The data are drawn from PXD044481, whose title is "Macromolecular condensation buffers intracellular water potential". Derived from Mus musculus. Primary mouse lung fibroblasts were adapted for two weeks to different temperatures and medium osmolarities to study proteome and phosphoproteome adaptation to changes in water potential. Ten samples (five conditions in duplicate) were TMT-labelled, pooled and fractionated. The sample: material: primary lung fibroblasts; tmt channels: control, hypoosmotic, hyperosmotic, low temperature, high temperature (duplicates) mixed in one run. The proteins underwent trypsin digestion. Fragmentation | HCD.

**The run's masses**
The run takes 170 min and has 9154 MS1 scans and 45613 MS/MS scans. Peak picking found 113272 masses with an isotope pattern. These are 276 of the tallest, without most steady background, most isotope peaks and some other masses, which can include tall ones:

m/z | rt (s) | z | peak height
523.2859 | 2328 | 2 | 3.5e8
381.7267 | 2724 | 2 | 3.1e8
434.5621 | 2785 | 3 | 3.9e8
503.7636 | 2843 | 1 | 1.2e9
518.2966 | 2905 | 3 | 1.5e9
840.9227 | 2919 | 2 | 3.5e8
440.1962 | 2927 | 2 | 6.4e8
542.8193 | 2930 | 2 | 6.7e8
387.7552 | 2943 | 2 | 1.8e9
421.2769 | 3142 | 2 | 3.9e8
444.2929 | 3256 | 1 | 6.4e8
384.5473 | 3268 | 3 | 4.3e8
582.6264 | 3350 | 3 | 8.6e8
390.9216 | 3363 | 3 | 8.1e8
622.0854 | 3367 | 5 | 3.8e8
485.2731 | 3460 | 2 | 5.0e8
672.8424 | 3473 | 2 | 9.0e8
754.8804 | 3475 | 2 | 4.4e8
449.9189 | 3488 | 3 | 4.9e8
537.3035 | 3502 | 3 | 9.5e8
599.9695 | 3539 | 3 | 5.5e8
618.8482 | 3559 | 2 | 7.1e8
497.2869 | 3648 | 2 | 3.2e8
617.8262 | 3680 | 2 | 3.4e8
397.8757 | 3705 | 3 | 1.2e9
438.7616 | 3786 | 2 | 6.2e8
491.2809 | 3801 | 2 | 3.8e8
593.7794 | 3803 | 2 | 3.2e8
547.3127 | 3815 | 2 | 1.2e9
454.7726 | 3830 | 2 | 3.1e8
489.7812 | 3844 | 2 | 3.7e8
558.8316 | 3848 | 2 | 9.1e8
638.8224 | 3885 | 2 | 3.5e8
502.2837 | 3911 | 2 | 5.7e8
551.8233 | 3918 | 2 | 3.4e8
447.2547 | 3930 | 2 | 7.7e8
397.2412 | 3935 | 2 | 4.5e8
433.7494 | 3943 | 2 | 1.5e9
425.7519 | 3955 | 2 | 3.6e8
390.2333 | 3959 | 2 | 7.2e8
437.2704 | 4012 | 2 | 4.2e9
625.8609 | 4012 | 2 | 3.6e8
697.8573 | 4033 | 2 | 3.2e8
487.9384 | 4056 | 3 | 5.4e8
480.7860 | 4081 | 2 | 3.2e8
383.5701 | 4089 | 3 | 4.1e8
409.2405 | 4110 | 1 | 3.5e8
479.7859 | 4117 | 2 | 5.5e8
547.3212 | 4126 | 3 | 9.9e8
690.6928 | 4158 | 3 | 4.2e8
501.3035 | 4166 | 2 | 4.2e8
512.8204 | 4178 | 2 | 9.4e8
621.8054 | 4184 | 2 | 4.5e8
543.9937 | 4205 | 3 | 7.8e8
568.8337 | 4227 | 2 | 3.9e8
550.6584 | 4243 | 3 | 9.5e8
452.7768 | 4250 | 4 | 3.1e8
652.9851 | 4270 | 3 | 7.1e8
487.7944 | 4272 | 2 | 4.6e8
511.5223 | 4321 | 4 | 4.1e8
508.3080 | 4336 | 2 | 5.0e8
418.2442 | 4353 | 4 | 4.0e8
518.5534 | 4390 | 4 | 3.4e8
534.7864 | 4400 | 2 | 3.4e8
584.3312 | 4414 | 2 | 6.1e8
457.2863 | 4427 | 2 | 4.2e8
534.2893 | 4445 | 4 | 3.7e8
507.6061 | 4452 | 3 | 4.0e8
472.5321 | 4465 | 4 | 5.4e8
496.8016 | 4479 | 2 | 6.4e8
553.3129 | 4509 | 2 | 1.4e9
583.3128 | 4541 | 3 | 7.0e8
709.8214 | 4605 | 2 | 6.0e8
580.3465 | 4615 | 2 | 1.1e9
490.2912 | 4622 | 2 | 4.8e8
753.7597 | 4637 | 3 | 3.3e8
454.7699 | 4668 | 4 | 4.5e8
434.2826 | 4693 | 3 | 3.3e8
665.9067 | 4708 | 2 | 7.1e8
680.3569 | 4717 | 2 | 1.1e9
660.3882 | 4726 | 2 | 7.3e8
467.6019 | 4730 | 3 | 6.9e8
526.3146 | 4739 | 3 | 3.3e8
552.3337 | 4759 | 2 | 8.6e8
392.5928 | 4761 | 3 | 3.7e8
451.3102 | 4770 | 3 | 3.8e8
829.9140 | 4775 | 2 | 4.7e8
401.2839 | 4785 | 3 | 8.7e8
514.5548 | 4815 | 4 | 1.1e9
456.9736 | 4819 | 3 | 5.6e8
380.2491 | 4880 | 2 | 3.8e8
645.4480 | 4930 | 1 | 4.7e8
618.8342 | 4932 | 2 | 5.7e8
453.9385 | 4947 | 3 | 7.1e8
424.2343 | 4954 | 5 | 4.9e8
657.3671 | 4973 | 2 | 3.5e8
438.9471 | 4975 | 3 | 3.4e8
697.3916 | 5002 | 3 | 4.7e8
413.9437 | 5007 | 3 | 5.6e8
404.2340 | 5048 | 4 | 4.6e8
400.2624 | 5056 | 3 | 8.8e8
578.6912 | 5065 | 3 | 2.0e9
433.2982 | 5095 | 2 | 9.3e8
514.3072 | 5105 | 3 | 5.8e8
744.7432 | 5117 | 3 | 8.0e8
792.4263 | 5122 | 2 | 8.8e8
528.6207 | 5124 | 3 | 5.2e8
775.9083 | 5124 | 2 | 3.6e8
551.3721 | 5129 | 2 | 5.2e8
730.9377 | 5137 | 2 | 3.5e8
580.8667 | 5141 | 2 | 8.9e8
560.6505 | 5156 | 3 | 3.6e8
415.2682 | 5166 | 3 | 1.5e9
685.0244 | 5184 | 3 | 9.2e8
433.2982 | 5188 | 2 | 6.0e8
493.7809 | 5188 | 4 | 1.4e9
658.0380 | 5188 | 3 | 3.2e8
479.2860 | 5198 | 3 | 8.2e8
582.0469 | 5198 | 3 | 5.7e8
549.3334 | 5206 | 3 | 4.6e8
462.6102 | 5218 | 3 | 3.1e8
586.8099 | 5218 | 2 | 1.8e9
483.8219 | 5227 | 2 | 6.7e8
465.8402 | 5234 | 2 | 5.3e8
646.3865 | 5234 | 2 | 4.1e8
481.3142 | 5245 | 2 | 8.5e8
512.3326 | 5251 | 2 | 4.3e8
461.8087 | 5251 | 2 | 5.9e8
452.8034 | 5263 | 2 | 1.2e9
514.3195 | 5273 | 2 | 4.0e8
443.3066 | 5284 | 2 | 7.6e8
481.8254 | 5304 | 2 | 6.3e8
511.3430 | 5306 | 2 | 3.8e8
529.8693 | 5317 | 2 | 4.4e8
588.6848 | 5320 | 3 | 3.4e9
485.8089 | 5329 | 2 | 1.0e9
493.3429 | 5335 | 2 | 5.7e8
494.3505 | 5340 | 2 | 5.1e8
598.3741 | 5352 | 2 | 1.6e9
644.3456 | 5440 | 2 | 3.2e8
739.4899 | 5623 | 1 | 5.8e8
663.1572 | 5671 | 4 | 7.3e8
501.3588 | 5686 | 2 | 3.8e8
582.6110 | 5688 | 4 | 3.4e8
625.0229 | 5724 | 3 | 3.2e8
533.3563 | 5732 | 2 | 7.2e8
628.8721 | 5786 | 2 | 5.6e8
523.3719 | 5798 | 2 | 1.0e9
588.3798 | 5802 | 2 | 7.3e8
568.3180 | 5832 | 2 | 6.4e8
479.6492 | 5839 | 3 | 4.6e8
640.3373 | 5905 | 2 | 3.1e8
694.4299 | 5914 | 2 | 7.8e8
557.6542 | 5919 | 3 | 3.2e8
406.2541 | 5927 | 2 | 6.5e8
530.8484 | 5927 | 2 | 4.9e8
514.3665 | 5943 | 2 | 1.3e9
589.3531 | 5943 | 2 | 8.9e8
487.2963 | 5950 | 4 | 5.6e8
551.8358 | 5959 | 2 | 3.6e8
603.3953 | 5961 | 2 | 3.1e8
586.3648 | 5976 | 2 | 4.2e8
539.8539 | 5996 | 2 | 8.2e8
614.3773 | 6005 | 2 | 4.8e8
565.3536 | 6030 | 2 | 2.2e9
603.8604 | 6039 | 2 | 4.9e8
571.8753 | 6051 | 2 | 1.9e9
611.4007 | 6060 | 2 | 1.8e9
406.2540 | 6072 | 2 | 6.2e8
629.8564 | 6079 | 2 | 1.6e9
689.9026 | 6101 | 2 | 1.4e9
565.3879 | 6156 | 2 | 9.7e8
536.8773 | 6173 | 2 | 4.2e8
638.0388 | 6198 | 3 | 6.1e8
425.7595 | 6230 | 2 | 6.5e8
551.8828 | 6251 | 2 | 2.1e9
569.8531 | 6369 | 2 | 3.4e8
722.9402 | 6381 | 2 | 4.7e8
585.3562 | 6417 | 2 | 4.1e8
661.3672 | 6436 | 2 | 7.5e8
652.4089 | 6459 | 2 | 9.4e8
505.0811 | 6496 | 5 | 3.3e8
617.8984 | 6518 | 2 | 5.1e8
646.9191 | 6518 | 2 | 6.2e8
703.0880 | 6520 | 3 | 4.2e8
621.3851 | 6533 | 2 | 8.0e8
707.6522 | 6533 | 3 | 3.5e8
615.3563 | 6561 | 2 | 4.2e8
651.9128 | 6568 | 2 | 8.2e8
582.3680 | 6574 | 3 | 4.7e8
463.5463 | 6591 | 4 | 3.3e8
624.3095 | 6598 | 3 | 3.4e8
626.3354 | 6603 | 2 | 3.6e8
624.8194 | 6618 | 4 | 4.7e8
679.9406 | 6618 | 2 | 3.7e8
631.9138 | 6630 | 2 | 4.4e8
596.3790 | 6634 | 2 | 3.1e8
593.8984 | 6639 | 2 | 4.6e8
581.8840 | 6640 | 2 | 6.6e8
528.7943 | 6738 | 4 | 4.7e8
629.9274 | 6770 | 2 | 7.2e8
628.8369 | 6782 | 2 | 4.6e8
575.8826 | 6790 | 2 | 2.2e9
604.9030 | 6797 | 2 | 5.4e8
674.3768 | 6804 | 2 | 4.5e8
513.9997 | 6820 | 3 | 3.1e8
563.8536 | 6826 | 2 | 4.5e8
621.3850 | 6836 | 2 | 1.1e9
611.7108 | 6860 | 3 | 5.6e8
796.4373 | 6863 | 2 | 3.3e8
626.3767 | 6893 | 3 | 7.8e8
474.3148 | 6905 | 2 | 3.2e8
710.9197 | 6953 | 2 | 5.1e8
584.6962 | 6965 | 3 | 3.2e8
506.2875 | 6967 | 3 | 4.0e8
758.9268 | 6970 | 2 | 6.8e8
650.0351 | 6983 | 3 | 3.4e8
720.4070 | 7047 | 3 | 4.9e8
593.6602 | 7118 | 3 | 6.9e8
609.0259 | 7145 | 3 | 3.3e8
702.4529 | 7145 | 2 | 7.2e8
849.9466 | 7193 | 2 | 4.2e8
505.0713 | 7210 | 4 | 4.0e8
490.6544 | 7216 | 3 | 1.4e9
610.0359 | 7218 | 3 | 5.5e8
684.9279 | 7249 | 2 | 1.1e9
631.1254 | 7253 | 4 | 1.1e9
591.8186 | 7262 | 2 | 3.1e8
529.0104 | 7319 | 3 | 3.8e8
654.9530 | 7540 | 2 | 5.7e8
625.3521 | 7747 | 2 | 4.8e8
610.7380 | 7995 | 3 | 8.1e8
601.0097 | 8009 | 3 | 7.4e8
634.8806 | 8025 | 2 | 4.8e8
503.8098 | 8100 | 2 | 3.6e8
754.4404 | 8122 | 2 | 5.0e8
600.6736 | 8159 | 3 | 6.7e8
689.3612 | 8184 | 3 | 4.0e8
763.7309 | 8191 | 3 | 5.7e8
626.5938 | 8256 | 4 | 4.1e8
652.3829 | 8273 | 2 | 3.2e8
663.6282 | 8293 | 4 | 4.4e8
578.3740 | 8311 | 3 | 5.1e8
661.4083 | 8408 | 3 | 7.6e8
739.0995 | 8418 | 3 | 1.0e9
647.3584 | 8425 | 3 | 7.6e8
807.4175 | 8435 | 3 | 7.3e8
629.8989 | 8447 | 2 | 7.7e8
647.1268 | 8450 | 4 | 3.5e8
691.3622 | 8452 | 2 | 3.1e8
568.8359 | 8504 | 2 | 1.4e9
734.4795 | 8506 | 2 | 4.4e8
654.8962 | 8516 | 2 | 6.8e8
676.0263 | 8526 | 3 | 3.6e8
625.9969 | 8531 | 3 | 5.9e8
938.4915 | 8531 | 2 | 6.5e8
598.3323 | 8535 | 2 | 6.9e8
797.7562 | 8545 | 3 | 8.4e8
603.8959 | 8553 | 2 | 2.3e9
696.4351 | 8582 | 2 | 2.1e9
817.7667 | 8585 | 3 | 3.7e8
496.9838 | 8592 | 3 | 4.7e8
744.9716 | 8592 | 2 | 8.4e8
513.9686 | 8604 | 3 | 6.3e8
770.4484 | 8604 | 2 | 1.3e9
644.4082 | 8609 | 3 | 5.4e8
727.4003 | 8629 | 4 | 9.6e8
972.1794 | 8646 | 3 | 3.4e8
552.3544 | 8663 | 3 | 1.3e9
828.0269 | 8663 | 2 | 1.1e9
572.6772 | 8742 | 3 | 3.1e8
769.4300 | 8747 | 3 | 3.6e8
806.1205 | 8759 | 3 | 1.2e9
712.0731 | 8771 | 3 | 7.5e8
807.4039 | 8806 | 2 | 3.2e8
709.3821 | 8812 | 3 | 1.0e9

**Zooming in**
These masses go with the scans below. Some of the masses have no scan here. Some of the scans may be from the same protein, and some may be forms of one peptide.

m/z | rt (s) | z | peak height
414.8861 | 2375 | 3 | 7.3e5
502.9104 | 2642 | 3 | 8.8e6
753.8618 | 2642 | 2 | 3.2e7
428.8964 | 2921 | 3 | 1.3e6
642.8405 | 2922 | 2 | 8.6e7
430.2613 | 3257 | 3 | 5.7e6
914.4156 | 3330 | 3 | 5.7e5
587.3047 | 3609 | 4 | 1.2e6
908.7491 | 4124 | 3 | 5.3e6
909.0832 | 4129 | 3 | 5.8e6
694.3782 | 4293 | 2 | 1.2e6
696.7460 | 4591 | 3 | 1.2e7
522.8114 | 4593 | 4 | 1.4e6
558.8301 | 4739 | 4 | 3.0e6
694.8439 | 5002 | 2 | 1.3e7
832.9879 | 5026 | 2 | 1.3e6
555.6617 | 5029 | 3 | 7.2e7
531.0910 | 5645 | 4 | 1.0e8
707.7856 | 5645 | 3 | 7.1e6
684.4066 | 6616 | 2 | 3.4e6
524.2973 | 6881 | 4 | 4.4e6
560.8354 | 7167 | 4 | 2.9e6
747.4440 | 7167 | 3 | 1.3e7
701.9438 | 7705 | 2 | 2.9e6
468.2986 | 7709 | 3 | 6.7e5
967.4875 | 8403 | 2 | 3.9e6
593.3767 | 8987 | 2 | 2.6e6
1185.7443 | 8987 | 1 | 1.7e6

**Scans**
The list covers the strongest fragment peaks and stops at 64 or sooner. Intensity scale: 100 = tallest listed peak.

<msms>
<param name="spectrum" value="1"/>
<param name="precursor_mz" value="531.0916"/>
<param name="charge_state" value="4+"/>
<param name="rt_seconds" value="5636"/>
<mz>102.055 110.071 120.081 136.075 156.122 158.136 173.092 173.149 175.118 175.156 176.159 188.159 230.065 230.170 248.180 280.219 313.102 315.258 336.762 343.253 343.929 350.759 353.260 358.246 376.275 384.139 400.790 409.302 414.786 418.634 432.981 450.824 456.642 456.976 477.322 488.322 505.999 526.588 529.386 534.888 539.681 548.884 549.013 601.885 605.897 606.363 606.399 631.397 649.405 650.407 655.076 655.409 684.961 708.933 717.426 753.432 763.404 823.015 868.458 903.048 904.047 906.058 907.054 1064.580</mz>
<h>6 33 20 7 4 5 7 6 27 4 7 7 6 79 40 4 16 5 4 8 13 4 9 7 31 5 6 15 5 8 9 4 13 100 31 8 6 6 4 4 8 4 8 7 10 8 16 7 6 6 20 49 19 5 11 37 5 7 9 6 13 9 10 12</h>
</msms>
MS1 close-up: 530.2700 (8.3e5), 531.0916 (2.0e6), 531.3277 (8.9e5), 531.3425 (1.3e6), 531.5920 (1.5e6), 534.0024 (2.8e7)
Annotation: y1 376.28, y2 477.32, y3 606.36, y4 753.43, y5 868.46, y7 1064.58, b1 343.25, b2(2+) 350.76, b3(2+) 529.39, b3(3+) 353.26, b5(3+) 418.63, b6(2+) 684.96, b6(3+) 456.98, b7(3+) 506.00, b8(2+) 823.02, b8(3+) 549.01, a1 315.26, parent-H2O(4+) 526.59, Imm-E 102.06, Imm-F 120.08, whole tag 230.17
Putative peptide: (tmt)-LK(tmt)K(tmt)PVDFETK(tmt), 99%
From: Cadherin-11 (Cdh11, P55288)

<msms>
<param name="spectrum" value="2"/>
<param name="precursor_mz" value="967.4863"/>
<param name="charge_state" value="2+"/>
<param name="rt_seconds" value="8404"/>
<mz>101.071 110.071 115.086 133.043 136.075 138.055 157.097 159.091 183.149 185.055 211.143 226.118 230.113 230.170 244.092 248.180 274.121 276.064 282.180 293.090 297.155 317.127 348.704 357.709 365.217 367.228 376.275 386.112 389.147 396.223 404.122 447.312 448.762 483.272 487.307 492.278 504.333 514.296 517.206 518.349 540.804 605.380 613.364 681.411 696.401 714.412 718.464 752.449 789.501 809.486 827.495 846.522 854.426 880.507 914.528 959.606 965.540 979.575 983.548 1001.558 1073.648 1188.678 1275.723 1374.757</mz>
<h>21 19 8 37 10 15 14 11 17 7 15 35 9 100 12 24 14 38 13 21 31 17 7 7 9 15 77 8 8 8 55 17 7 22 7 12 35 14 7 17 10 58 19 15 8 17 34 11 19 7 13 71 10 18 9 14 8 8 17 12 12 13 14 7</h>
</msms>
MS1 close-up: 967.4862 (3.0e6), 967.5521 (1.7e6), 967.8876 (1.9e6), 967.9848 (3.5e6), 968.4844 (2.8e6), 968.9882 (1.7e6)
Annotation: none
Putative peptide: no peptide assigned

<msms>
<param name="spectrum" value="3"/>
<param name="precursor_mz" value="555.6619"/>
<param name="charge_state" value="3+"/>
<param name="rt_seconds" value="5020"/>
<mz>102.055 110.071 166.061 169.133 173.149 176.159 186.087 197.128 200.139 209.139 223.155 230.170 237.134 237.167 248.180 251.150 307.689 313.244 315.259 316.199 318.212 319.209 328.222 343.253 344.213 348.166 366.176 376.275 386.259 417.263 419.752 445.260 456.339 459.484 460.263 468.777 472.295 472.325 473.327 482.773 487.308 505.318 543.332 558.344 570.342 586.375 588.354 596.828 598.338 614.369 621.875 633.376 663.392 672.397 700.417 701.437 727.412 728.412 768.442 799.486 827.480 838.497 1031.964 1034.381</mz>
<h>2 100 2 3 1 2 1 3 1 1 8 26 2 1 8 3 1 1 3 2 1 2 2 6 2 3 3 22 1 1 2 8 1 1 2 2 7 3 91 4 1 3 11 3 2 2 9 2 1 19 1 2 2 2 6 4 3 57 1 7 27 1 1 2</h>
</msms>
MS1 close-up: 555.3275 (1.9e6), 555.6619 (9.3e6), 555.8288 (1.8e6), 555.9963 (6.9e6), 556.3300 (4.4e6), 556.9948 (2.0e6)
Annotation: y1 376.28, y2 473.33, y2(2+) 237.17, y3 588.35, y4 701.44, y5 838.50, y5(2+) 419.75, b1 343.25, b2 472.30, b3 543.33, b4 614.37, b5 728.41, b6 827.48, b7(2+) 482.77, b9(2+) 596.83, y3-H2O 570.34, a1 315.26, a4 586.38, a5 700.42, a6 799.49, internal AN 186.09, internal VH-CO 209.14, internal HI-CO 223.16, internal VH 237.13, internal HI 251.15, internal HID 366.18, Imm-E 102.06, Imm-H 110.07, whole tag 230.17
Putative peptide: (tmt)-IEAANVHIDPK(tmt), 99%
From: Cadherin-11 (Cdh11, P55288)

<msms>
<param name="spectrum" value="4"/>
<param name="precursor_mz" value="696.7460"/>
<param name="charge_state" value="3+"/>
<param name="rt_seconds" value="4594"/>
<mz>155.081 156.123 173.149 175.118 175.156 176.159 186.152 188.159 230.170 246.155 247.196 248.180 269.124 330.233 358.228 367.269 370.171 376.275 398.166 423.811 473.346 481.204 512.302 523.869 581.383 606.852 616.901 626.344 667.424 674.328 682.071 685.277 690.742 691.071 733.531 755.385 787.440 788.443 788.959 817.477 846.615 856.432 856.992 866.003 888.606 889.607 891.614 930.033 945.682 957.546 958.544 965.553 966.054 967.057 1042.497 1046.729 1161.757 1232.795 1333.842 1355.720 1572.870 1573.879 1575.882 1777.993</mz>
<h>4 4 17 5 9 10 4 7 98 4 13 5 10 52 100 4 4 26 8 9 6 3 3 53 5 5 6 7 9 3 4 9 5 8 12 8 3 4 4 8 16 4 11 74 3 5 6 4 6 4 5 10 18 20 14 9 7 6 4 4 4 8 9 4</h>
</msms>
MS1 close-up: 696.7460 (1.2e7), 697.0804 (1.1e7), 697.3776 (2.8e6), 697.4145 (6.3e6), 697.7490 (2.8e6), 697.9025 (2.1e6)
Annotation: y1 376.28, y2 733.53, y2(2+) 367.27, y3 846.62, y3(2+) 423.81, y4 945.68, y4(2+) 473.35, y5 1046.73, y5(2+) 523.87, y6 1161.76, y6(2+) 581.38, y7 1232.80, y7(2+) 616.90, y8 1333.84, y8(2+) 667.42, y11(2+) 817.48, y12(2+) 866.00, b1 358.23, b3 512.30, b4 626.34, b5 755.39, b6 856.43, b8 1042.50, a1 330.23, parent-H2O(3+) 690.74, parent-NH3(3+) 691.07, internal PG 155.08, internal PGN 269.12, internal PGNE 398.17, whole tag 230.17
Putative peptide: (tmt)-QPGNETADTVLK(tmt)K(tmt), 99%
From: Prefoldin subunit 3 (Vbp1, P61759)

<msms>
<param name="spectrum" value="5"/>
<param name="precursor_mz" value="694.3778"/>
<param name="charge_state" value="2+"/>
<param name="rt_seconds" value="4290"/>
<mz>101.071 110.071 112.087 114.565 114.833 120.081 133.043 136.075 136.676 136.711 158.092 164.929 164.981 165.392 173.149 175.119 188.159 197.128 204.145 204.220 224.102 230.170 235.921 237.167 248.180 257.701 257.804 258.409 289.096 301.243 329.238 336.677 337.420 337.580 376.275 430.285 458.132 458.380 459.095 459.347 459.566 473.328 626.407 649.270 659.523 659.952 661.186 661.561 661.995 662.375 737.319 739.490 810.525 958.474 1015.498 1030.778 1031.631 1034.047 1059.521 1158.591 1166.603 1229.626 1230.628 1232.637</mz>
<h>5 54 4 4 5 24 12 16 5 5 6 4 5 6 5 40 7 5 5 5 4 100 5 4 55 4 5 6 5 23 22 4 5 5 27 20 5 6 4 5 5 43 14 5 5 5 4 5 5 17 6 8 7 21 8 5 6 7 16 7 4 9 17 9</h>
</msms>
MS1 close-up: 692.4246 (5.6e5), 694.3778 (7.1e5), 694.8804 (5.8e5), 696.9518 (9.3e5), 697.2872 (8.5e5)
Annotation: y1 175.12, y5 649.27, y8 958.47, y9 1059.52, b1 329.24, b2 430.29, b4 626.41, b5 739.49, b6 810.53, y1-NH3 158.09, a1 301.24, Imm-Q 101.07, Imm-R-NH3 112.09, Imm-C(cam) 133.04, whole tag 230.17
Putative peptide: (tmt)-VTPVLAC(cam)QDR, 99%
From: BBSome complex member BBS7 (Bbs7, Q8K2G4)

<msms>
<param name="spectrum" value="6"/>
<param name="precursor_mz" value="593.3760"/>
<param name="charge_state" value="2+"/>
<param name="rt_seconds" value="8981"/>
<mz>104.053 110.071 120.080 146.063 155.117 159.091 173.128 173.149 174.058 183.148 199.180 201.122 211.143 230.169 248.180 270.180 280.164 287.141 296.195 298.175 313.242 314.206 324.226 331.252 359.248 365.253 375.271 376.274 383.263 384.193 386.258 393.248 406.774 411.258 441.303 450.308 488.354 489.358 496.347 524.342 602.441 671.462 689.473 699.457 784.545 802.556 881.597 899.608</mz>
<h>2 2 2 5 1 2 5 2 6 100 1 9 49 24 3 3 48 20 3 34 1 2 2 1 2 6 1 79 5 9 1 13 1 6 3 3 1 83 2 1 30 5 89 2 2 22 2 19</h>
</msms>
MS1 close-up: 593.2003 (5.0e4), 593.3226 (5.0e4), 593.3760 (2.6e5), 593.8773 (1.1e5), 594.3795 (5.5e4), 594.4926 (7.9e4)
Annotation: y1 376.27, y2 489.36, y3 602.44, y4 689.47, y5 802.56, y6 899.61, y6(2+) 450.31, b1 174.06, b2 287.14, b3 384.19, y1-NH3 359.25, y4-H2O 671.46, y5-H2O 784.55, y6-H2O 881.60, y6-H2O(2+) 441.30, a1 146.06, internal LS-CO 173.13, internal LP-CO 183.15, internal LS 201.12, internal LP 211.14, internal PLS-H2O 280.16, internal LSL-H2O 296.20, internal PLS 298.18, internal LSL 314.21, internal LPL 324.23, internal LPLS 411.26, internal PLSLL 524.34, Imm-M 104.05, whole tag 230.17
Putative peptide: (ac)-MLPLSLLK(tmt), 99%
From: U6 snRNA-associated Sm-like protein LSm4 (Lsm4, Q9QXA5)

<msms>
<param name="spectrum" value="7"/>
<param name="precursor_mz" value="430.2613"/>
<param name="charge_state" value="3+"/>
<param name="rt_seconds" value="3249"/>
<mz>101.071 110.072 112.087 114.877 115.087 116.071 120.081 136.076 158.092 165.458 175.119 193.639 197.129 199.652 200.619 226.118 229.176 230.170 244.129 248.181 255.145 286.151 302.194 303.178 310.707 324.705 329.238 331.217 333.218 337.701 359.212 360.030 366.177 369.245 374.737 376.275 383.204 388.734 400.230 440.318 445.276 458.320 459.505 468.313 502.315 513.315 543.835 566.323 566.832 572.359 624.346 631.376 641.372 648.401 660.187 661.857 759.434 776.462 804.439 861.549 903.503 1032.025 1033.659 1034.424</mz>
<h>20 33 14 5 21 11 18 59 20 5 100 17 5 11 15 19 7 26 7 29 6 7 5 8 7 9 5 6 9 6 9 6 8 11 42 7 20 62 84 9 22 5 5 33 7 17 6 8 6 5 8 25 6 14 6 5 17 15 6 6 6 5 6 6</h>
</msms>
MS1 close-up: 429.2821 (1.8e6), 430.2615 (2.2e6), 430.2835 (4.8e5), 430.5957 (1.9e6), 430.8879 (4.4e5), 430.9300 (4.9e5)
Annotation: y1 175.12, y2 303.18, y3 400.23, y3(2+) 200.62, y4 513.32, y5 641.37, y6 804.44, y7 903.50, b1(2+) 193.64, b3 648.40, b3(2+) 324.71, b4 776.46, b4(2+) 388.73, b5(2+) 445.28, y1-NH3 158.09, y2-NH3 286.15, y3-NH3 383.20, y5-NH3 624.35, b2-NH3 468.31, b3-NH3 631.38, b4-NH3 759.43, internal PQ 226.12, Imm-Q 101.07, Imm-R-NH3 112.09, Imm-Y 136.08, whole tag 230.17
Putative peptide: (tmt)-RVYQIPQR, 99%
From: Kinesin-like protein KIF1C (Kif1c, O35071)

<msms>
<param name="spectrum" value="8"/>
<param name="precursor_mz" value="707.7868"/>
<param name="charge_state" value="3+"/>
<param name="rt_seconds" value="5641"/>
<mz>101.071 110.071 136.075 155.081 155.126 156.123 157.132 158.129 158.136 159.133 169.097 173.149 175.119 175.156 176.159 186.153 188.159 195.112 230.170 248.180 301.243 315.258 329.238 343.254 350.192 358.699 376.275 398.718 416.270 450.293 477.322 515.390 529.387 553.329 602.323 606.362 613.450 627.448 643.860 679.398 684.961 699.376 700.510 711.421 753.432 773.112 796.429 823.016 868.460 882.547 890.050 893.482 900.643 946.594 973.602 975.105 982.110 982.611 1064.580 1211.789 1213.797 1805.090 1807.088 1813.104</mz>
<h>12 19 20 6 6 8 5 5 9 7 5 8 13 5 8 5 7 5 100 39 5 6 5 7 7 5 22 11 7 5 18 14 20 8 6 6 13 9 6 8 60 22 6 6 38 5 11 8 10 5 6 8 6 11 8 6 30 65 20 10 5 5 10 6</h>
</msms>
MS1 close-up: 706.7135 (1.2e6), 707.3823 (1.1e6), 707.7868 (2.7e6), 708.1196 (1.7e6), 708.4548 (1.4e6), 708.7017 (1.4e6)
Same neutral mass as scan 1, in a different charge state and at about the same time. The peaks in common include that scan's b6(2+), b8(2+), y1, y2, y3, y4, y5 and y7.
Annotation: y1 376.28, y2 477.32, y3 606.36, y4 753.43, y5 868.46, y7 1064.58, y8(2+) 711.42, y9(2+) 890.05, b1 343.25, b2 700.51, b3(2+) 529.39, b5(2+) 627.45, b6(2+) 684.96, b8(2+) 823.02, a1 315.26, whole tag 230.17
Putative peptide: (tmt)-LK(tmt)K(tmt)PVDFETK(tmt), 99%
From: Cadherin-11 (Cdh11, P55288)

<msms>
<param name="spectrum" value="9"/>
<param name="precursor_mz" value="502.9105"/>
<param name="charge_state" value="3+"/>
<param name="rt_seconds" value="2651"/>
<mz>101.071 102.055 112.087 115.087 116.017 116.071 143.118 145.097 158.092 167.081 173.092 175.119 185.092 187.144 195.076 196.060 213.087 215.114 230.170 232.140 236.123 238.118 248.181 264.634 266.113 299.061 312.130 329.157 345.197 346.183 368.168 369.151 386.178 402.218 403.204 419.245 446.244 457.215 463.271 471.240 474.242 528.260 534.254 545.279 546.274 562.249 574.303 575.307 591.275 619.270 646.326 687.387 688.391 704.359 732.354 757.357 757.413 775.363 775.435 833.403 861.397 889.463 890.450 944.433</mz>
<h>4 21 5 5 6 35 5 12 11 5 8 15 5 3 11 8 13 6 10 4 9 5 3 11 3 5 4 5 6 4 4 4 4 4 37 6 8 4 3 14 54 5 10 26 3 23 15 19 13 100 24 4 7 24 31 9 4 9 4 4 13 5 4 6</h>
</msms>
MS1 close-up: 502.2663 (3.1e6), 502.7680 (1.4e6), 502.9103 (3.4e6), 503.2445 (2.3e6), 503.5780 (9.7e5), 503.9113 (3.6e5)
Annotation: y1 175.12, y2 232.14, y3 346.18, y4 403.20, y5 474.24, y6 545.28, y7 646.33, y8 775.36, b1 345.20, b2 402.22, b3 562.25, b4 619.27, b5 732.35, b6 861.40, y1-NH3 158.09, y2-NH3 215.11, y3-NH3 329.16, y4-NH3 386.18, y5-NH3 457.22, y8-H2O 757.36, b7-H2O 944.43, a3 534.25, a4 591.28, a5 704.36, a6 833.40, internal TA-CO 145.10, internal TA 173.09, Imm-E 102.06, Imm-R-NH3 112.09, whole tag 230.17
Putative peptide: (tmt)-DGC(cam)GLETAAGNGR, 99%
From: Prefoldin subunit 3 (Vbp1, P61759)

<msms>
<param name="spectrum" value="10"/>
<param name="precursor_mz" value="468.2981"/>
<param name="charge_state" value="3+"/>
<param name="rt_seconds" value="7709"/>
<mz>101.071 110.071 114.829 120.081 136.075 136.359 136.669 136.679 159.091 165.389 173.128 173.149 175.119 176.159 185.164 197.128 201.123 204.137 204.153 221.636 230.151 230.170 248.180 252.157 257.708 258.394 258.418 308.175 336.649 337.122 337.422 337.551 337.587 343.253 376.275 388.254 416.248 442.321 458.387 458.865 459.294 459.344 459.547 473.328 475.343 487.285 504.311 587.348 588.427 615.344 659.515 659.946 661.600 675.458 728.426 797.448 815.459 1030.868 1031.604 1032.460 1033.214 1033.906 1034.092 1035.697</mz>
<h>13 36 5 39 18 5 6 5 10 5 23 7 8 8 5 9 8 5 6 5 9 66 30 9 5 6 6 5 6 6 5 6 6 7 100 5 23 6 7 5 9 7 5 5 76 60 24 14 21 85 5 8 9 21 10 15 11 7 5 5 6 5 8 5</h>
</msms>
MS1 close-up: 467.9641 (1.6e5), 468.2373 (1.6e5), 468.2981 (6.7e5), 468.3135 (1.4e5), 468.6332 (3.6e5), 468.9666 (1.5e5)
Annotation: y1 376.28, y2 475.34, y3 588.43, y4 675.46, b1 416.25, b2 487.29, b3 615.34, b4 728.43, b5 815.46, b5-H2O 797.45, a1 388.25, a2 459.29, a3 587.35, internal IS-CO 173.13, internal IS 201.12, Imm-Q 101.07, Imm-W 159.09, whole tag 230.17
Putative peptide: (tmt)-WAQISLVK(tmt), 99%
From: Lysosomal alpha-mannosidase (Man2b1, O09159)

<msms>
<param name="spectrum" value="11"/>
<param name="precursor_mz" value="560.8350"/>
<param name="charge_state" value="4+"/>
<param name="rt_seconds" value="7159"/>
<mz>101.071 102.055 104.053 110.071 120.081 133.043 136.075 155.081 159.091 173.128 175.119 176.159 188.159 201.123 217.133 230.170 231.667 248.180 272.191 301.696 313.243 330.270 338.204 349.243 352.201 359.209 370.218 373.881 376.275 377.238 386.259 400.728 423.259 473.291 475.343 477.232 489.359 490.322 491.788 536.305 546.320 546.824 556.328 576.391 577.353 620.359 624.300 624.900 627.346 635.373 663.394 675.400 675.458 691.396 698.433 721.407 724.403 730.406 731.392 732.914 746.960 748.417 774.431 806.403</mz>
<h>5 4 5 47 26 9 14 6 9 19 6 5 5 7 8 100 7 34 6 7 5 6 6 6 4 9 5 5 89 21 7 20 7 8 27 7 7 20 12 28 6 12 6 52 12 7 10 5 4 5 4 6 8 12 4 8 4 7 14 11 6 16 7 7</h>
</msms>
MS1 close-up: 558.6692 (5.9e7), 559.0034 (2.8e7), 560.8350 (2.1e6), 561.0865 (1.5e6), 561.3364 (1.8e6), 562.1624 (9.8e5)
Annotation: y1 376.28, y2 475.34, y3 576.39, y4 675.46, y7(2+) 624.90, y8(2+) 698.43, y9(2+) 746.96, b1 377.24, b2 490.32, b3 577.35, b4 691.40, b5 748.42, b8(2+) 675.40, b9(2+) 732.91, b5-H2O 730.41, b5-NH3 731.39, b9-NH3(2+) 724.40, b10-H2O(2+) 774.43, a1 349.24, parent-H2O(4+) 556.33, internal GP 155.08, internal IS-CO 173.13, internal IS 201.12, internal K(tmt)D 473.29, internal FK(tmt)D 620.36, internal FK(tmt)DT 721.41, Imm-F 120.08, whole tag 230.17
Putative peptide: (tmt)-FISNGPFK(tmt)DTVTVK(tmt), 99%
From: Cadherin-11 (Cdh11, P55288)

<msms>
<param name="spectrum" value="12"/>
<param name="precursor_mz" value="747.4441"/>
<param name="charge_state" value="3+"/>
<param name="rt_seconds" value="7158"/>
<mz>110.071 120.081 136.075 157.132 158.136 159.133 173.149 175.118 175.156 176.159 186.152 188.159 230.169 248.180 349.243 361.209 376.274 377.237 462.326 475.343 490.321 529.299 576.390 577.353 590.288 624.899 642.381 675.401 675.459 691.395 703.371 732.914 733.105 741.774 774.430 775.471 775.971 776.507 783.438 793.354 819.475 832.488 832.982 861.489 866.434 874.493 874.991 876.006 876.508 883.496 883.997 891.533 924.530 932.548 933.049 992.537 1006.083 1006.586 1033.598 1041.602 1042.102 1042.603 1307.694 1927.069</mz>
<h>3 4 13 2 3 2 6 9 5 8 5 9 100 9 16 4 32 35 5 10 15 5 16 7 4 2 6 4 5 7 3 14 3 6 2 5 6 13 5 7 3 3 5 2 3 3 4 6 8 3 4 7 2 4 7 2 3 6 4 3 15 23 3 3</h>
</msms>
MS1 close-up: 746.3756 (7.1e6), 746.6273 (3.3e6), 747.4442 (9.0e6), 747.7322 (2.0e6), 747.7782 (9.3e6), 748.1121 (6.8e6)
The same neutral mass as scan 11, at another charge and at about the same time. The peaks in common include scan 11's b4, b8(2+), b9(2+), y1, y2, y3, y4 and y7(2+).
Annotation: y1 376.27, y2 475.34, y3 576.39, y4 675.46, y5 776.51, y6 891.53, y7(2+) 624.90, y10(2+) 775.47, y11(2+) 832.49, y12(2+) 876.01, y13(2+) 932.55, b1 377.24, b2 490.32, b3 577.35, b4 691.40, b7 992.54, b8(2+) 675.40, b9(2+) 732.91, b10(2+) 783.44, b12(2+) 883.50, b10-H2O(2+) 774.43, a1 349.24, a2 462.33, parent-NH3(3+) 741.77, Imm-F 120.08, whole tag 230.17, y10(2+)+i 775.97, y12(2+)+i 876.51, b12(2+)+i 884.00, y13(2+)+i 933.05
Putative peptide: (tmt)-FISNGPFK(tmt)DTVTVK(tmt), 99%
From: Cadherin-11 (Cdh11, P55288)

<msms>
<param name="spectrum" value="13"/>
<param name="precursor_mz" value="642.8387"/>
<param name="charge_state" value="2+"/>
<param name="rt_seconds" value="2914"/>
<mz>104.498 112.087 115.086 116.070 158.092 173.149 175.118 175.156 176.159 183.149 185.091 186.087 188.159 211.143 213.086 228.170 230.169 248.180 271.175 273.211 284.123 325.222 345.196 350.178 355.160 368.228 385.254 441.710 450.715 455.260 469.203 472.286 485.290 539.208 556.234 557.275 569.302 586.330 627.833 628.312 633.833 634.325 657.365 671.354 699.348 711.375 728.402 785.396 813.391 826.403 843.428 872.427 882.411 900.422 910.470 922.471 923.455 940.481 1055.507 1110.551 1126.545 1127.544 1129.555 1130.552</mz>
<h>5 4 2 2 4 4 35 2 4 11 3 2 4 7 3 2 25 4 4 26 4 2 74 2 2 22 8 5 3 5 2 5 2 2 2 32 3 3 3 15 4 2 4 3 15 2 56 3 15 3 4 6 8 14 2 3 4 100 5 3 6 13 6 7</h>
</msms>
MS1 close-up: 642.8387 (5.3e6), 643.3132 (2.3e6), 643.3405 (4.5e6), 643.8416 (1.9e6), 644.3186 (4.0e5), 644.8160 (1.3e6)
Annotation: y1 175.12, y3 385.25, y4 472.29, y5 586.33, y6 657.37, y7 728.40, y8 843.43, y9 940.48, b1 345.20, b3 557.28, b4 628.31, b5 699.35, b6 813.39, b7 900.42, b9 1110.55, y1-NH3 158.09, y2-NH3 271.18, y3-NH3 368.23, y4-NH3 455.26, y5-NH3 569.30, y7-NH3 711.38, y8-NH3 826.40, y9-H2O 922.47, y9-NH3 923.46, b7-H2O 882.41, a5 671.35, a6 785.40, a7 872.43, parent-H2O(2+) 633.83, parent-NH3(2+) 634.33, internal PI-CO 183.15, internal SP 185.09, internal AN 186.09, internal PI 211.14, internal PD 213.09, internal PDA 284.12, internal PDAA 355.16, internal PDAAN 469.20, internal PDAANS 556.23, Imm-R-NH3 112.09, whole tag 230.17
Putative peptide: (tmt)-DPDAANSPIR, 99%
From: Cadherin-11 (Cdh11, P55288)

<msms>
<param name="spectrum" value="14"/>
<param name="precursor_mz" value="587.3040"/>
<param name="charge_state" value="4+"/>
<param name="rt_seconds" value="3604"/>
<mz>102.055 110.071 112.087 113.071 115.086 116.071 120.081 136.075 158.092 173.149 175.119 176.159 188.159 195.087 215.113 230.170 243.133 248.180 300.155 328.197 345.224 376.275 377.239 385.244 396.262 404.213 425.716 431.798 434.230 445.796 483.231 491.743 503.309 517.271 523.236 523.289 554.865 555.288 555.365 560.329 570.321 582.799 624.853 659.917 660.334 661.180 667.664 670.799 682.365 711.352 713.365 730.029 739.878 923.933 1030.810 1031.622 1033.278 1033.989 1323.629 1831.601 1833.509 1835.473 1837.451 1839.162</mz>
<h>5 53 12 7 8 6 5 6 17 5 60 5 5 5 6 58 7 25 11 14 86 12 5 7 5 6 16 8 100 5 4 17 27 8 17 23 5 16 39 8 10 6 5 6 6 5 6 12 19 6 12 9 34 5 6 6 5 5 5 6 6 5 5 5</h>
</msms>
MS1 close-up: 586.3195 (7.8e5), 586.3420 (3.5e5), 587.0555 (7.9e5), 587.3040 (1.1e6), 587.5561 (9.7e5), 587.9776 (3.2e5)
Annotation: y1 175.12, y3 345.22, y5 517.27, y8(2+) 434.23, y9(2+) 491.74, y12(2+) 670.80, b1 377.24, b3(2+) 396.26, b4(2+) 445.80, b5(2+) 503.31, b6(2+) 560.33, b7(2+) 624.85, b8(2+) 682.37, b9(2+) 739.88, b14(3+) 667.66, y1-NH3 158.09, y2-NH3 215.11, y3-NH3 328.20, y7-NH3 713.37, y8-NH3(2+) 425.72, y9-NH3(2+) 483.23, parent-NH3(4+) 582.80, internal HG 195.09, Imm-E 102.06, Imm-H 110.07, Imm-R-NH3 112.09, Imm-F 120.08, whole tag 230.17
Putative peptide: (tmt)-FK(tmt)GVDNEDDHGRGDLGR picked at isotope +1, 99%
From: Transforming growth factor beta-3 proprotein (Tgfb3, P17125)

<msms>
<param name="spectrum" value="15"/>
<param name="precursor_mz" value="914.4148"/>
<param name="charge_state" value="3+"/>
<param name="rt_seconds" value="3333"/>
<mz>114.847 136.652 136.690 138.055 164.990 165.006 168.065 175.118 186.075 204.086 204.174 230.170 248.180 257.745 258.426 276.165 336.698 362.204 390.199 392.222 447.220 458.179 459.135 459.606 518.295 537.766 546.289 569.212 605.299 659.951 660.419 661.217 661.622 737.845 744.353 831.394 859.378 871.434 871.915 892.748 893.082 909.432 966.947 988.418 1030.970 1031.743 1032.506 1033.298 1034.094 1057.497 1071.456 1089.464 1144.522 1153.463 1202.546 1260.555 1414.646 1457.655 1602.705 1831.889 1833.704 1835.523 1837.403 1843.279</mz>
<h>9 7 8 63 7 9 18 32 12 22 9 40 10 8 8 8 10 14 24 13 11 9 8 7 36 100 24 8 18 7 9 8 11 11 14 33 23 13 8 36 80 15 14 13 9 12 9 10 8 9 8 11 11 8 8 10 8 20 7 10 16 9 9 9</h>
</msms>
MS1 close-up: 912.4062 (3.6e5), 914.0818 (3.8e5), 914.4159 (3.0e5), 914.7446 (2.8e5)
Annotation: y1 175.12, y2 276.17, y5 605.30, y7 831.39, y9(2+) 537.77, y13(2+) 737.85, y16(2+) 909.43, y17(2+) 966.95, b1 390.20, b2 447.22, b3 546.29, b8 1153.46, y9-NH3 1057.50, y13-NH3 1457.66, y19-NH3(2+) 1089.46, b5-CH4SO 744.35, b6-CH4SO 859.38, b7-CH4SO 988.42, b9-CH4SO 1202.55, b13-CH4SO 1602.71, a1 362.20, a3 518.30, parent-CH4SO(3+) 892.75, whole tag 230.17, parent-CH4SO(3+)+i 893.08
Putative peptide: (tmt)-C(cam)GVM(ox)DDETLPTSDSRPESQNTR picked at isotope +1, 99%
From: A disintegrin and metalloproteinase with thrombospondin motifs 1 (Adamts1, P97857)

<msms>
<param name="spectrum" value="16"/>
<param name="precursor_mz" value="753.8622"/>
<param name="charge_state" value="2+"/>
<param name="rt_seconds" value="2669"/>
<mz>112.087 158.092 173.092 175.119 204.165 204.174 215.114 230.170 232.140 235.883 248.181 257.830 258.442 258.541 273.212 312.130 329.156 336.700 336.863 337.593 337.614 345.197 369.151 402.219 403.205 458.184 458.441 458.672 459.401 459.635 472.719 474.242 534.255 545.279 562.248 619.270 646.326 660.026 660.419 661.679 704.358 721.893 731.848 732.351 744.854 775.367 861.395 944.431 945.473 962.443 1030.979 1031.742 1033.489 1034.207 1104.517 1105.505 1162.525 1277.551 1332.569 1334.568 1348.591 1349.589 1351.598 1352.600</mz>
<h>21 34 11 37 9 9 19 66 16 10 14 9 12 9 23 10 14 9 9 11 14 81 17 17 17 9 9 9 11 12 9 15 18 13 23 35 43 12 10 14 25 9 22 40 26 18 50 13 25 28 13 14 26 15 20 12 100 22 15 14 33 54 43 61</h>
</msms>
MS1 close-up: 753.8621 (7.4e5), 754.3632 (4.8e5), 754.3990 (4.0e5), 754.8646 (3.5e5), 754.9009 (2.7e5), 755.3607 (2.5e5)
Same neutral mass as scan 9, in a different charge state and at about the same time. The peaks in common include that scan's b6, y1, y2, y4, y5, y6, y7 and y8.
Annotation: y1 175.12, y2 232.14, y4 403.21, y5 474.24, y6 545.28, y7 646.33, y8 775.37, y10 945.47, y11 1105.51, y12 1162.53, b1 345.20, b2 402.22, b3 562.25, b4 619.27, b5 732.35, b6 861.40, b7 962.44, b8 1033.49, b9 1104.52, y1-NH3 158.09, y2-NH3 215.11, y3-NH3 329.16, b7-H2O 944.43, a3 534.26, a5 704.36, parent-H2O(2+) 744.85, internal TA 173.09, Imm-R-NH3 112.09, whole tag 230.17
Putative peptide: (tmt)-DGC(cam)GLETAAGNGR, 99%
From: Prefoldin subunit 3 (Vbp1, P61759)

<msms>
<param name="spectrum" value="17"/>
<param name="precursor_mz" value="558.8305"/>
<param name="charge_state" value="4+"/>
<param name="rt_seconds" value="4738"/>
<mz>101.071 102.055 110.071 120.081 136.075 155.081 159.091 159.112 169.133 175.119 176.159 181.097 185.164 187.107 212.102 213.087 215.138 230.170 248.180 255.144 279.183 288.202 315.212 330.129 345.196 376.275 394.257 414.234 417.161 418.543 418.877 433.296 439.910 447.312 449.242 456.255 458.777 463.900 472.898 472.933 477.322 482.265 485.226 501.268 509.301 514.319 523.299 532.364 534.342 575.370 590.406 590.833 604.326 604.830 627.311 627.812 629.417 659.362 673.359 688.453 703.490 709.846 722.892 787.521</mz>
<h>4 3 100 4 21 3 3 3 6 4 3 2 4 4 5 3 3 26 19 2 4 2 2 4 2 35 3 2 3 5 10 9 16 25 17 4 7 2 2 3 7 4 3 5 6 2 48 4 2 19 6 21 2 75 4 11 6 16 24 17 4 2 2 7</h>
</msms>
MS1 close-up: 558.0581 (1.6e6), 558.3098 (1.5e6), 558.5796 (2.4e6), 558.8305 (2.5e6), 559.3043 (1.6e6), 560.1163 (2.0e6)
Annotation: y1 376.28, y2 447.31, y3 575.37, y4 688.45, b3(2+) 394.26, b4(2+) 458.78, b5(2+) 523.30, b6(2+) 604.83, b7(2+) 673.36, b7(3+) 449.24, b8(2+) 722.89, b8(3+) 482.27, Imm-Q 101.07, Imm-E 102.06, Imm-H 110.07, Imm-Y 136.08, whole tag 230.17
Putative peptide: (tmt)-EAK(tmt)EEYHVVIQAK(tmt) picked at isotope +1, 99%
From: Cadherin-11 (Cdh11, P55288)

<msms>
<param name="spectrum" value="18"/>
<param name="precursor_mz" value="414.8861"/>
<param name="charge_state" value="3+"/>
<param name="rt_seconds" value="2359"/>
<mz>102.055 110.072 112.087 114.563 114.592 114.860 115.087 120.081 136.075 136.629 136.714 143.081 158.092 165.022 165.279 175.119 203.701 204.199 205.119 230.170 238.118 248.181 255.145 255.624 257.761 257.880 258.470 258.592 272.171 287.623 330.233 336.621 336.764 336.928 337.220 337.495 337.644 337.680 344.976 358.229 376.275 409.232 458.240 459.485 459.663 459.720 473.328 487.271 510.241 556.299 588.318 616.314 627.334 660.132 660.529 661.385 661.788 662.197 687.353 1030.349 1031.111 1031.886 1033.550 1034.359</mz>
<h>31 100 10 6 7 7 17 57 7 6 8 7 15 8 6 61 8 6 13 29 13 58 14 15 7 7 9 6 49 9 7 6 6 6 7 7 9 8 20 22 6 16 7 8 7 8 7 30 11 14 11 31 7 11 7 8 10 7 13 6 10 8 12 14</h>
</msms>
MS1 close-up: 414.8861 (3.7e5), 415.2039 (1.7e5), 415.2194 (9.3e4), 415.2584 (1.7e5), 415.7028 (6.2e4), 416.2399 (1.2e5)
Annotation: y1 175.12, y2 272.17, y3 409.23, y3(2+) 205.12, y4 556.30, y5 627.33, b1 358.23, b2 487.27, b3 616.31, b4 687.35, y1-NH3 158.09, y2-NH3 255.15, a1 330.23, a3 588.32, Imm-E 102.06, Imm-H 110.07, Imm-R-NH3 112.09, Imm-F 120.08, whole tag 230.17
Putative peptide: (tmt)-QEEAFHPR, 99%
From: Partitioning defective 3 homolog (Pard3, Q99NH2)

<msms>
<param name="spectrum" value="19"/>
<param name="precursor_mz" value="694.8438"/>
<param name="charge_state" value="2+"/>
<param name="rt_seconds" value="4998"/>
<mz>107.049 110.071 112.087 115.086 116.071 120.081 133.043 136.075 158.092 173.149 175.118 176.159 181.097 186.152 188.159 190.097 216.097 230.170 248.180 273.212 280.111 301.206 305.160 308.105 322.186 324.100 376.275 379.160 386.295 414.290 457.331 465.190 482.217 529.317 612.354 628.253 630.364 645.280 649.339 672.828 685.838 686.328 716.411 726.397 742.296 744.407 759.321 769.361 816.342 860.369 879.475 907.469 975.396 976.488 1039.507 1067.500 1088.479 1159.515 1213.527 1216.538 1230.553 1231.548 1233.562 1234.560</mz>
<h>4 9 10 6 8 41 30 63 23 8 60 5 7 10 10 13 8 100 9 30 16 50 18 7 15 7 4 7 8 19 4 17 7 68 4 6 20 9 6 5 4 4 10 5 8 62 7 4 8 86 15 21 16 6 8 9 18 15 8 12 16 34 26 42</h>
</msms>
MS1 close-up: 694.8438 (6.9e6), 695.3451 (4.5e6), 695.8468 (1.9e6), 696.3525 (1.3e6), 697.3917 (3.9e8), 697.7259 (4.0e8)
Annotation: y1 175.12, y2 322.19, y3 482.22, y4 645.28, y5 759.32, y6 860.37, y7 975.40, y8 1088.48, b1 301.21, b2 414.29, b3 529.32, b4 630.36, b5 744.41, b6 907.47, b7 1067.50, y1-NH3 158.09, y2-NH3 305.16, y3-NH3 465.19, y4-NH3 628.25, y5-NH3 742.30, b4-H2O 612.35, b5-H2O 726.40, a1 273.21, a2 386.30, a5 716.41, a6 879.48, a7 1039.51, parent-H2O(2+) 685.84, parent-NH3(2+) 686.33, internal TN 216.10, internal C(cam)F-CO 280.11, internal C(cam)F 308.11, internal YC(cam) 324.10, internal TNY 379.16, Imm-R-NH3 112.09, Imm-F 120.08, Imm-C(cam) 133.04, Imm-Y 136.08, whole tag 230.17
Putative peptide: (tmt)-ALDTNYC(cam)FR, 99%
From: Transforming growth factor beta-3 proprotein (Tgfb3, P17125)

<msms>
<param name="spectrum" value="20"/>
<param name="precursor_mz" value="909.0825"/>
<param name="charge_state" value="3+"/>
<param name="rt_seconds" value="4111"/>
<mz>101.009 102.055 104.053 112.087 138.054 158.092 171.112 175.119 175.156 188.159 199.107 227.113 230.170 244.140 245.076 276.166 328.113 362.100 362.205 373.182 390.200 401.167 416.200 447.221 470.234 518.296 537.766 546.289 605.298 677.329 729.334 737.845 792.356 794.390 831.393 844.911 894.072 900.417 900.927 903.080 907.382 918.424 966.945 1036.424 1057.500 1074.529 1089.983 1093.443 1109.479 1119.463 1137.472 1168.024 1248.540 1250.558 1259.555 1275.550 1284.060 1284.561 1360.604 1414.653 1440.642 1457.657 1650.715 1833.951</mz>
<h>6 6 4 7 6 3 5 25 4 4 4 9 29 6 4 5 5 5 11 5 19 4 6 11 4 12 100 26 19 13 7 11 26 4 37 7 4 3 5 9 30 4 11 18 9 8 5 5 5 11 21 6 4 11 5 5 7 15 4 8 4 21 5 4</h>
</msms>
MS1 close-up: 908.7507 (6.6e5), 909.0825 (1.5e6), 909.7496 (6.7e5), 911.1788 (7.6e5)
Annotation: y1 175.12, y2 276.17, y5 605.30, y7 831.39, y7(2+) 416.20, y9 1074.53, y9(2+) 537.77, y13(2+) 737.85, y14(2+) 794.39, y15(2+) 844.91, y17(2+) 966.95, y19(2+) 1089.98, b1 390.20, b2 447.22, b3 546.29, b4 677.33, b5 792.36, b6 907.38, b7 1036.42, b8 1137.47, b9 1250.56, b13 1650.72, b19(2+) 1168.02, y1-NH3 158.09, y3-NH3 373.18, y9-NH3 1057.50, y11-NH3 1259.56, y12-NH3 1360.60, y13-NH3 1457.66, y13-NH3(2+) 729.33, y16-NH3(2+) 900.93, b8-H2O 1119.46, a1 362.21, a3 518.30, a8 1109.48, parent-NH3(3+) 903.08, internal PT-CO 171.11, internal PT 199.11, internal SR 244.14, internal DE 245.08, internal MDD 362.10, internal PTSD 401.17, internal SRPE 470.23, Imm-E 102.06, Imm-M 104.05, Imm-R-NH3 112.09, whole tag 230.17
Putative peptide: (tmt)-C(cam)GVMDDETLPTSDSRPESQNTR picked at isotope +1, 99%
From: A disintegrin and metalloproteinase with thrombospondin motifs 1 (Adamts1, P97857)

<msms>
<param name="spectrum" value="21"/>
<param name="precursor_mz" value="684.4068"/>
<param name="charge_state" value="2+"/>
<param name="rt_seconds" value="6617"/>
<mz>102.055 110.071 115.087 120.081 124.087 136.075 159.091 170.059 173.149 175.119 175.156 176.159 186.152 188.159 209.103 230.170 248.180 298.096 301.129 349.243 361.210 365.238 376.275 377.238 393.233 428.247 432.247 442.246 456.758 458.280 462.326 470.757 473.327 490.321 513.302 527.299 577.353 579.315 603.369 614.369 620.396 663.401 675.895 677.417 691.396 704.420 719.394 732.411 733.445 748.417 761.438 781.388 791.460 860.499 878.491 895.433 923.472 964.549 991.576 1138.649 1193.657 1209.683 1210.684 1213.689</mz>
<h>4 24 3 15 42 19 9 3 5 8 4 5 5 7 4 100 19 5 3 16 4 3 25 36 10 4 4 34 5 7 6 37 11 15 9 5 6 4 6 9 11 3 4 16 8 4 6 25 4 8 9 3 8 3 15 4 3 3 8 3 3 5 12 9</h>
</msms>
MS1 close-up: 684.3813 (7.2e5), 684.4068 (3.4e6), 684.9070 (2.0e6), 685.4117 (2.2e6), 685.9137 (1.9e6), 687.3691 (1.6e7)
Compared with scan 12, this peptide measures about 872.51 Da lighter. Shared peaks include that scan's b1, b2, b3, b4 and y1.
Annotation: y1 376.28, y3 620.40, y4 677.42, y5 791.46, y6 878.49, y7 991.58, b1 377.24, b2 490.32, b3 577.35, b4 691.40, b5 748.42, y3-NH3 603.37, a1 349.24, a2 462.33, a4 663.40, parent-NH3(2+) 675.90, Imm-F 120.08, whole tag 230.17
Putative peptide: (tmt)-FISNGPFK(tmt), 99%
From: Cadherin-11 (Cdh11, P55288)

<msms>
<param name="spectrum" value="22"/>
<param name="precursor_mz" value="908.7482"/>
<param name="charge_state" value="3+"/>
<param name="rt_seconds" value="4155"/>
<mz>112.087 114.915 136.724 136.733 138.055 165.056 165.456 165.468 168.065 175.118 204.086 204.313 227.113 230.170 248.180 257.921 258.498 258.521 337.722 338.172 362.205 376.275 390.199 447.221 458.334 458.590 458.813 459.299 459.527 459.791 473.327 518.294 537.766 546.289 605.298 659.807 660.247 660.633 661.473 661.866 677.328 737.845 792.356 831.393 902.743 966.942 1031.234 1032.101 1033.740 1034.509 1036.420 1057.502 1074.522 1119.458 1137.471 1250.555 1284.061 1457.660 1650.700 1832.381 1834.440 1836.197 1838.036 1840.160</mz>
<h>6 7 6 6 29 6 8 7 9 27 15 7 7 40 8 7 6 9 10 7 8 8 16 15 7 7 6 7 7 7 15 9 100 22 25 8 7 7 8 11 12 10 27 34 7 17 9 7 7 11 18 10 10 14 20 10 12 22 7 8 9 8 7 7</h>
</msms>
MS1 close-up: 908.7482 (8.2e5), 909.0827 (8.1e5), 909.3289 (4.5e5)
Annotation: y1 175.12, y5 605.30, y7 831.39, y9 1074.52, y9(2+) 537.77, y13(2+) 737.85, y17(2+) 966.94, b1 390.20, b2 447.22, b3 546.29, b4 677.33, b5 792.36, b7 1036.42, b8 1137.47, b9 1250.56, b13 1650.70, y9-NH3 1057.50, y13-NH3 1457.66, b8-H2O 1119.46, a1 362.21, a3 518.29, parent-H2O(3+) 902.74, Imm-R-NH3 112.09, whole tag 230.17
Putative peptide: (tmt)-C(cam)GVMDDETLPTSDSRPESQNTR, 99%
From: A disintegrin and metalloproteinase with thrombospondin motifs 1 (Adamts1, P97857)

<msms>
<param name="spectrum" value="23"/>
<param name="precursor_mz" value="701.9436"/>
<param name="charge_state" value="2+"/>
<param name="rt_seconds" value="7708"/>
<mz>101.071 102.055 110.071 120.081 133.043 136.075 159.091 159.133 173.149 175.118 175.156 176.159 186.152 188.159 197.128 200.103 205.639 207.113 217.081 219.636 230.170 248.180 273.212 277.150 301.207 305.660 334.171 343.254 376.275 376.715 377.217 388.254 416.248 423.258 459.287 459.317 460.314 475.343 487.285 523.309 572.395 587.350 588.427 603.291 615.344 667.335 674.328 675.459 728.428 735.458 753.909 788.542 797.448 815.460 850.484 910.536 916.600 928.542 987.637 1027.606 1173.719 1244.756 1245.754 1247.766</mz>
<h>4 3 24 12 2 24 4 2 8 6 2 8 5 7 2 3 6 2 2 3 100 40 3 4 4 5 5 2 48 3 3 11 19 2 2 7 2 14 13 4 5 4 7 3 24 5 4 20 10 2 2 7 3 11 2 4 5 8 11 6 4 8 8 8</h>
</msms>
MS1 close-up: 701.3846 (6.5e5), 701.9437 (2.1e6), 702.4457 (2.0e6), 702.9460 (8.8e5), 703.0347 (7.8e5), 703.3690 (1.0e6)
Same neutral mass as scan 10, in a different charge state and at about the same time. Recurring here: that scan's b2, b3, b4, b5, y1, y2, y3 and y4.
Annotation: y1 376.28, y2 475.34, y3 588.43, y4 675.46, y5 788.54, y6 916.60, y7 987.64, b1 416.25, b2 487.29, b3 615.34, b4 728.43, b5 815.46, b6 928.54, b7 1027.61, b5-H2O 797.45, b6-H2O 910.54, a1 388.25, a2 459.29, a3 587.35, Imm-Q 101.07, Imm-W 159.09, whole tag 230.17
Putative peptide: (tmt)-WAQISLVK(tmt), 99%
From: Lysosomal alpha-mannosidase (Man2b1, O09159)

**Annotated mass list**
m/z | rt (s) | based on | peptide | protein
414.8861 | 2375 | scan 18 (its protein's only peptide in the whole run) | (tmt)-QEEAFHPR | Pard3 (rests on one peptide)
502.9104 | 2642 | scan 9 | (tmt)-DGC(cam)GLETAAGNGR | Vbp1
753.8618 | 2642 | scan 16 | (tmt)-DGC(cam)GLETAAGNGR | Vbp1
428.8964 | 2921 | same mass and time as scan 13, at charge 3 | (tmt)-DPDAANSPIR | Cdh11
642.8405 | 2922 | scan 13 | (tmt)-DPDAANSPIR | Cdh11
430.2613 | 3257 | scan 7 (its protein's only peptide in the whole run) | (tmt)-RVYQIPQR | Kif1c (rests on one peptide)
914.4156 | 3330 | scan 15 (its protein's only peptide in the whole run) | (tmt)-C(cam)GVM(ox)DDETLPTSDSRPESQNTR picked at isotope +1 | Adamts1 (rests on one peptide)
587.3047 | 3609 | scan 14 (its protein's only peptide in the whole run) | (tmt)-FK(tmt)GVDNEDDHGRGDLGR picked at isotope +1 | Tgfb3 (rests on one peptide)
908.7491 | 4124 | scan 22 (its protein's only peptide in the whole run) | (tmt)-C(cam)GVMDDETLPTSDSRPESQNTR | Adamts1 (rests on one peptide)
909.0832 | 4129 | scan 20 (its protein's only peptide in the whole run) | (tmt)-C(cam)GVMDDETLPTSDSRPESQNTR picked at isotope +1 | Adamts1 (rests on one peptide)
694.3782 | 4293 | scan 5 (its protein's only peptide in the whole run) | (tmt)-VTPVLAC(cam)QDR | Bbs7 (rests on one peptide)
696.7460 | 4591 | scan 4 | (tmt)-QPGNETADTVLK(tmt)K(tmt) | Vbp1
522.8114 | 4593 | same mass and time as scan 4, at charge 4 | (tmt)-QPGNETADTVLK(tmt)K(tmt) | Vbp1
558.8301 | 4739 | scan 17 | (tmt)-EAK(tmt)EEYHVVIQAK(tmt) picked at isotope +1 | Cdh11
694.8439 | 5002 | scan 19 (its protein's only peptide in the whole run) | (tmt)-ALDTNYC(cam)FR | Tgfb3 (rests on one peptide)
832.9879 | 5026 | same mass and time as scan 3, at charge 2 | (tmt)-IEAANVHIDPK(tmt) | Cdh11
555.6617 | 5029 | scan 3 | (tmt)-IEAANVHIDPK(tmt) | Cdh11
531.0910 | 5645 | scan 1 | (tmt)-LK(tmt)K(tmt)PVDFETK(tmt) | Cdh11
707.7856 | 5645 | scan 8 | (tmt)-LK(tmt)K(tmt)PVDFETK(tmt) | Cdh11
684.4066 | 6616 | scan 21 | (tmt)-FISNGPFK(tmt) | Cdh11
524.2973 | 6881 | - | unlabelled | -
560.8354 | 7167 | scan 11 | (tmt)-FISNGPFK(tmt)DTVTVK(tmt) | Cdh11
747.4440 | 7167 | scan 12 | (tmt)-FISNGPFK(tmt)DTVTVK(tmt) | Cdh11
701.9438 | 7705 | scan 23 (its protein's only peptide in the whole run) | (tmt)-WAQISLVK(tmt) | Man2b1 (rests on one peptide)
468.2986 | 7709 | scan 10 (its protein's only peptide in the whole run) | (tmt)-WAQISLVK(tmt) | Man2b1 (rests on one peptide)
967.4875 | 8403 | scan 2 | unlabelled | -
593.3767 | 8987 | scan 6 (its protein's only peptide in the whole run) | (ac)-MLPLSLLK(tmt) | Lsm4 (rests on one peptide)
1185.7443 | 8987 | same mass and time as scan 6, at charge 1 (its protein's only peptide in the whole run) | (ac)-MLPLSLLK(tmt) | Lsm4 (rests on one peptide)

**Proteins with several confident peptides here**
- Scans 1, 3, 8, 11, 12, 13, 17 and 21: 6 peptides of Cadherin-11 (Cdh11, P55288). These scans cover residues 227-239, 331-340, 347-371 and 409-418 of its 796 residues.
- Scans 4, 9 and 16: 2 peptides of Prefoldin subunit 3 (Vbp1, P61759). These scans cover residues 6-18 and 39-51 of its 196 residues.
- Scans 14 and 19: 2 peptides of Transforming growth factor beta-3 proprotein (Tgfb3, P17125). These scans cover residues 248-264 and 299-307 of its 410 residues.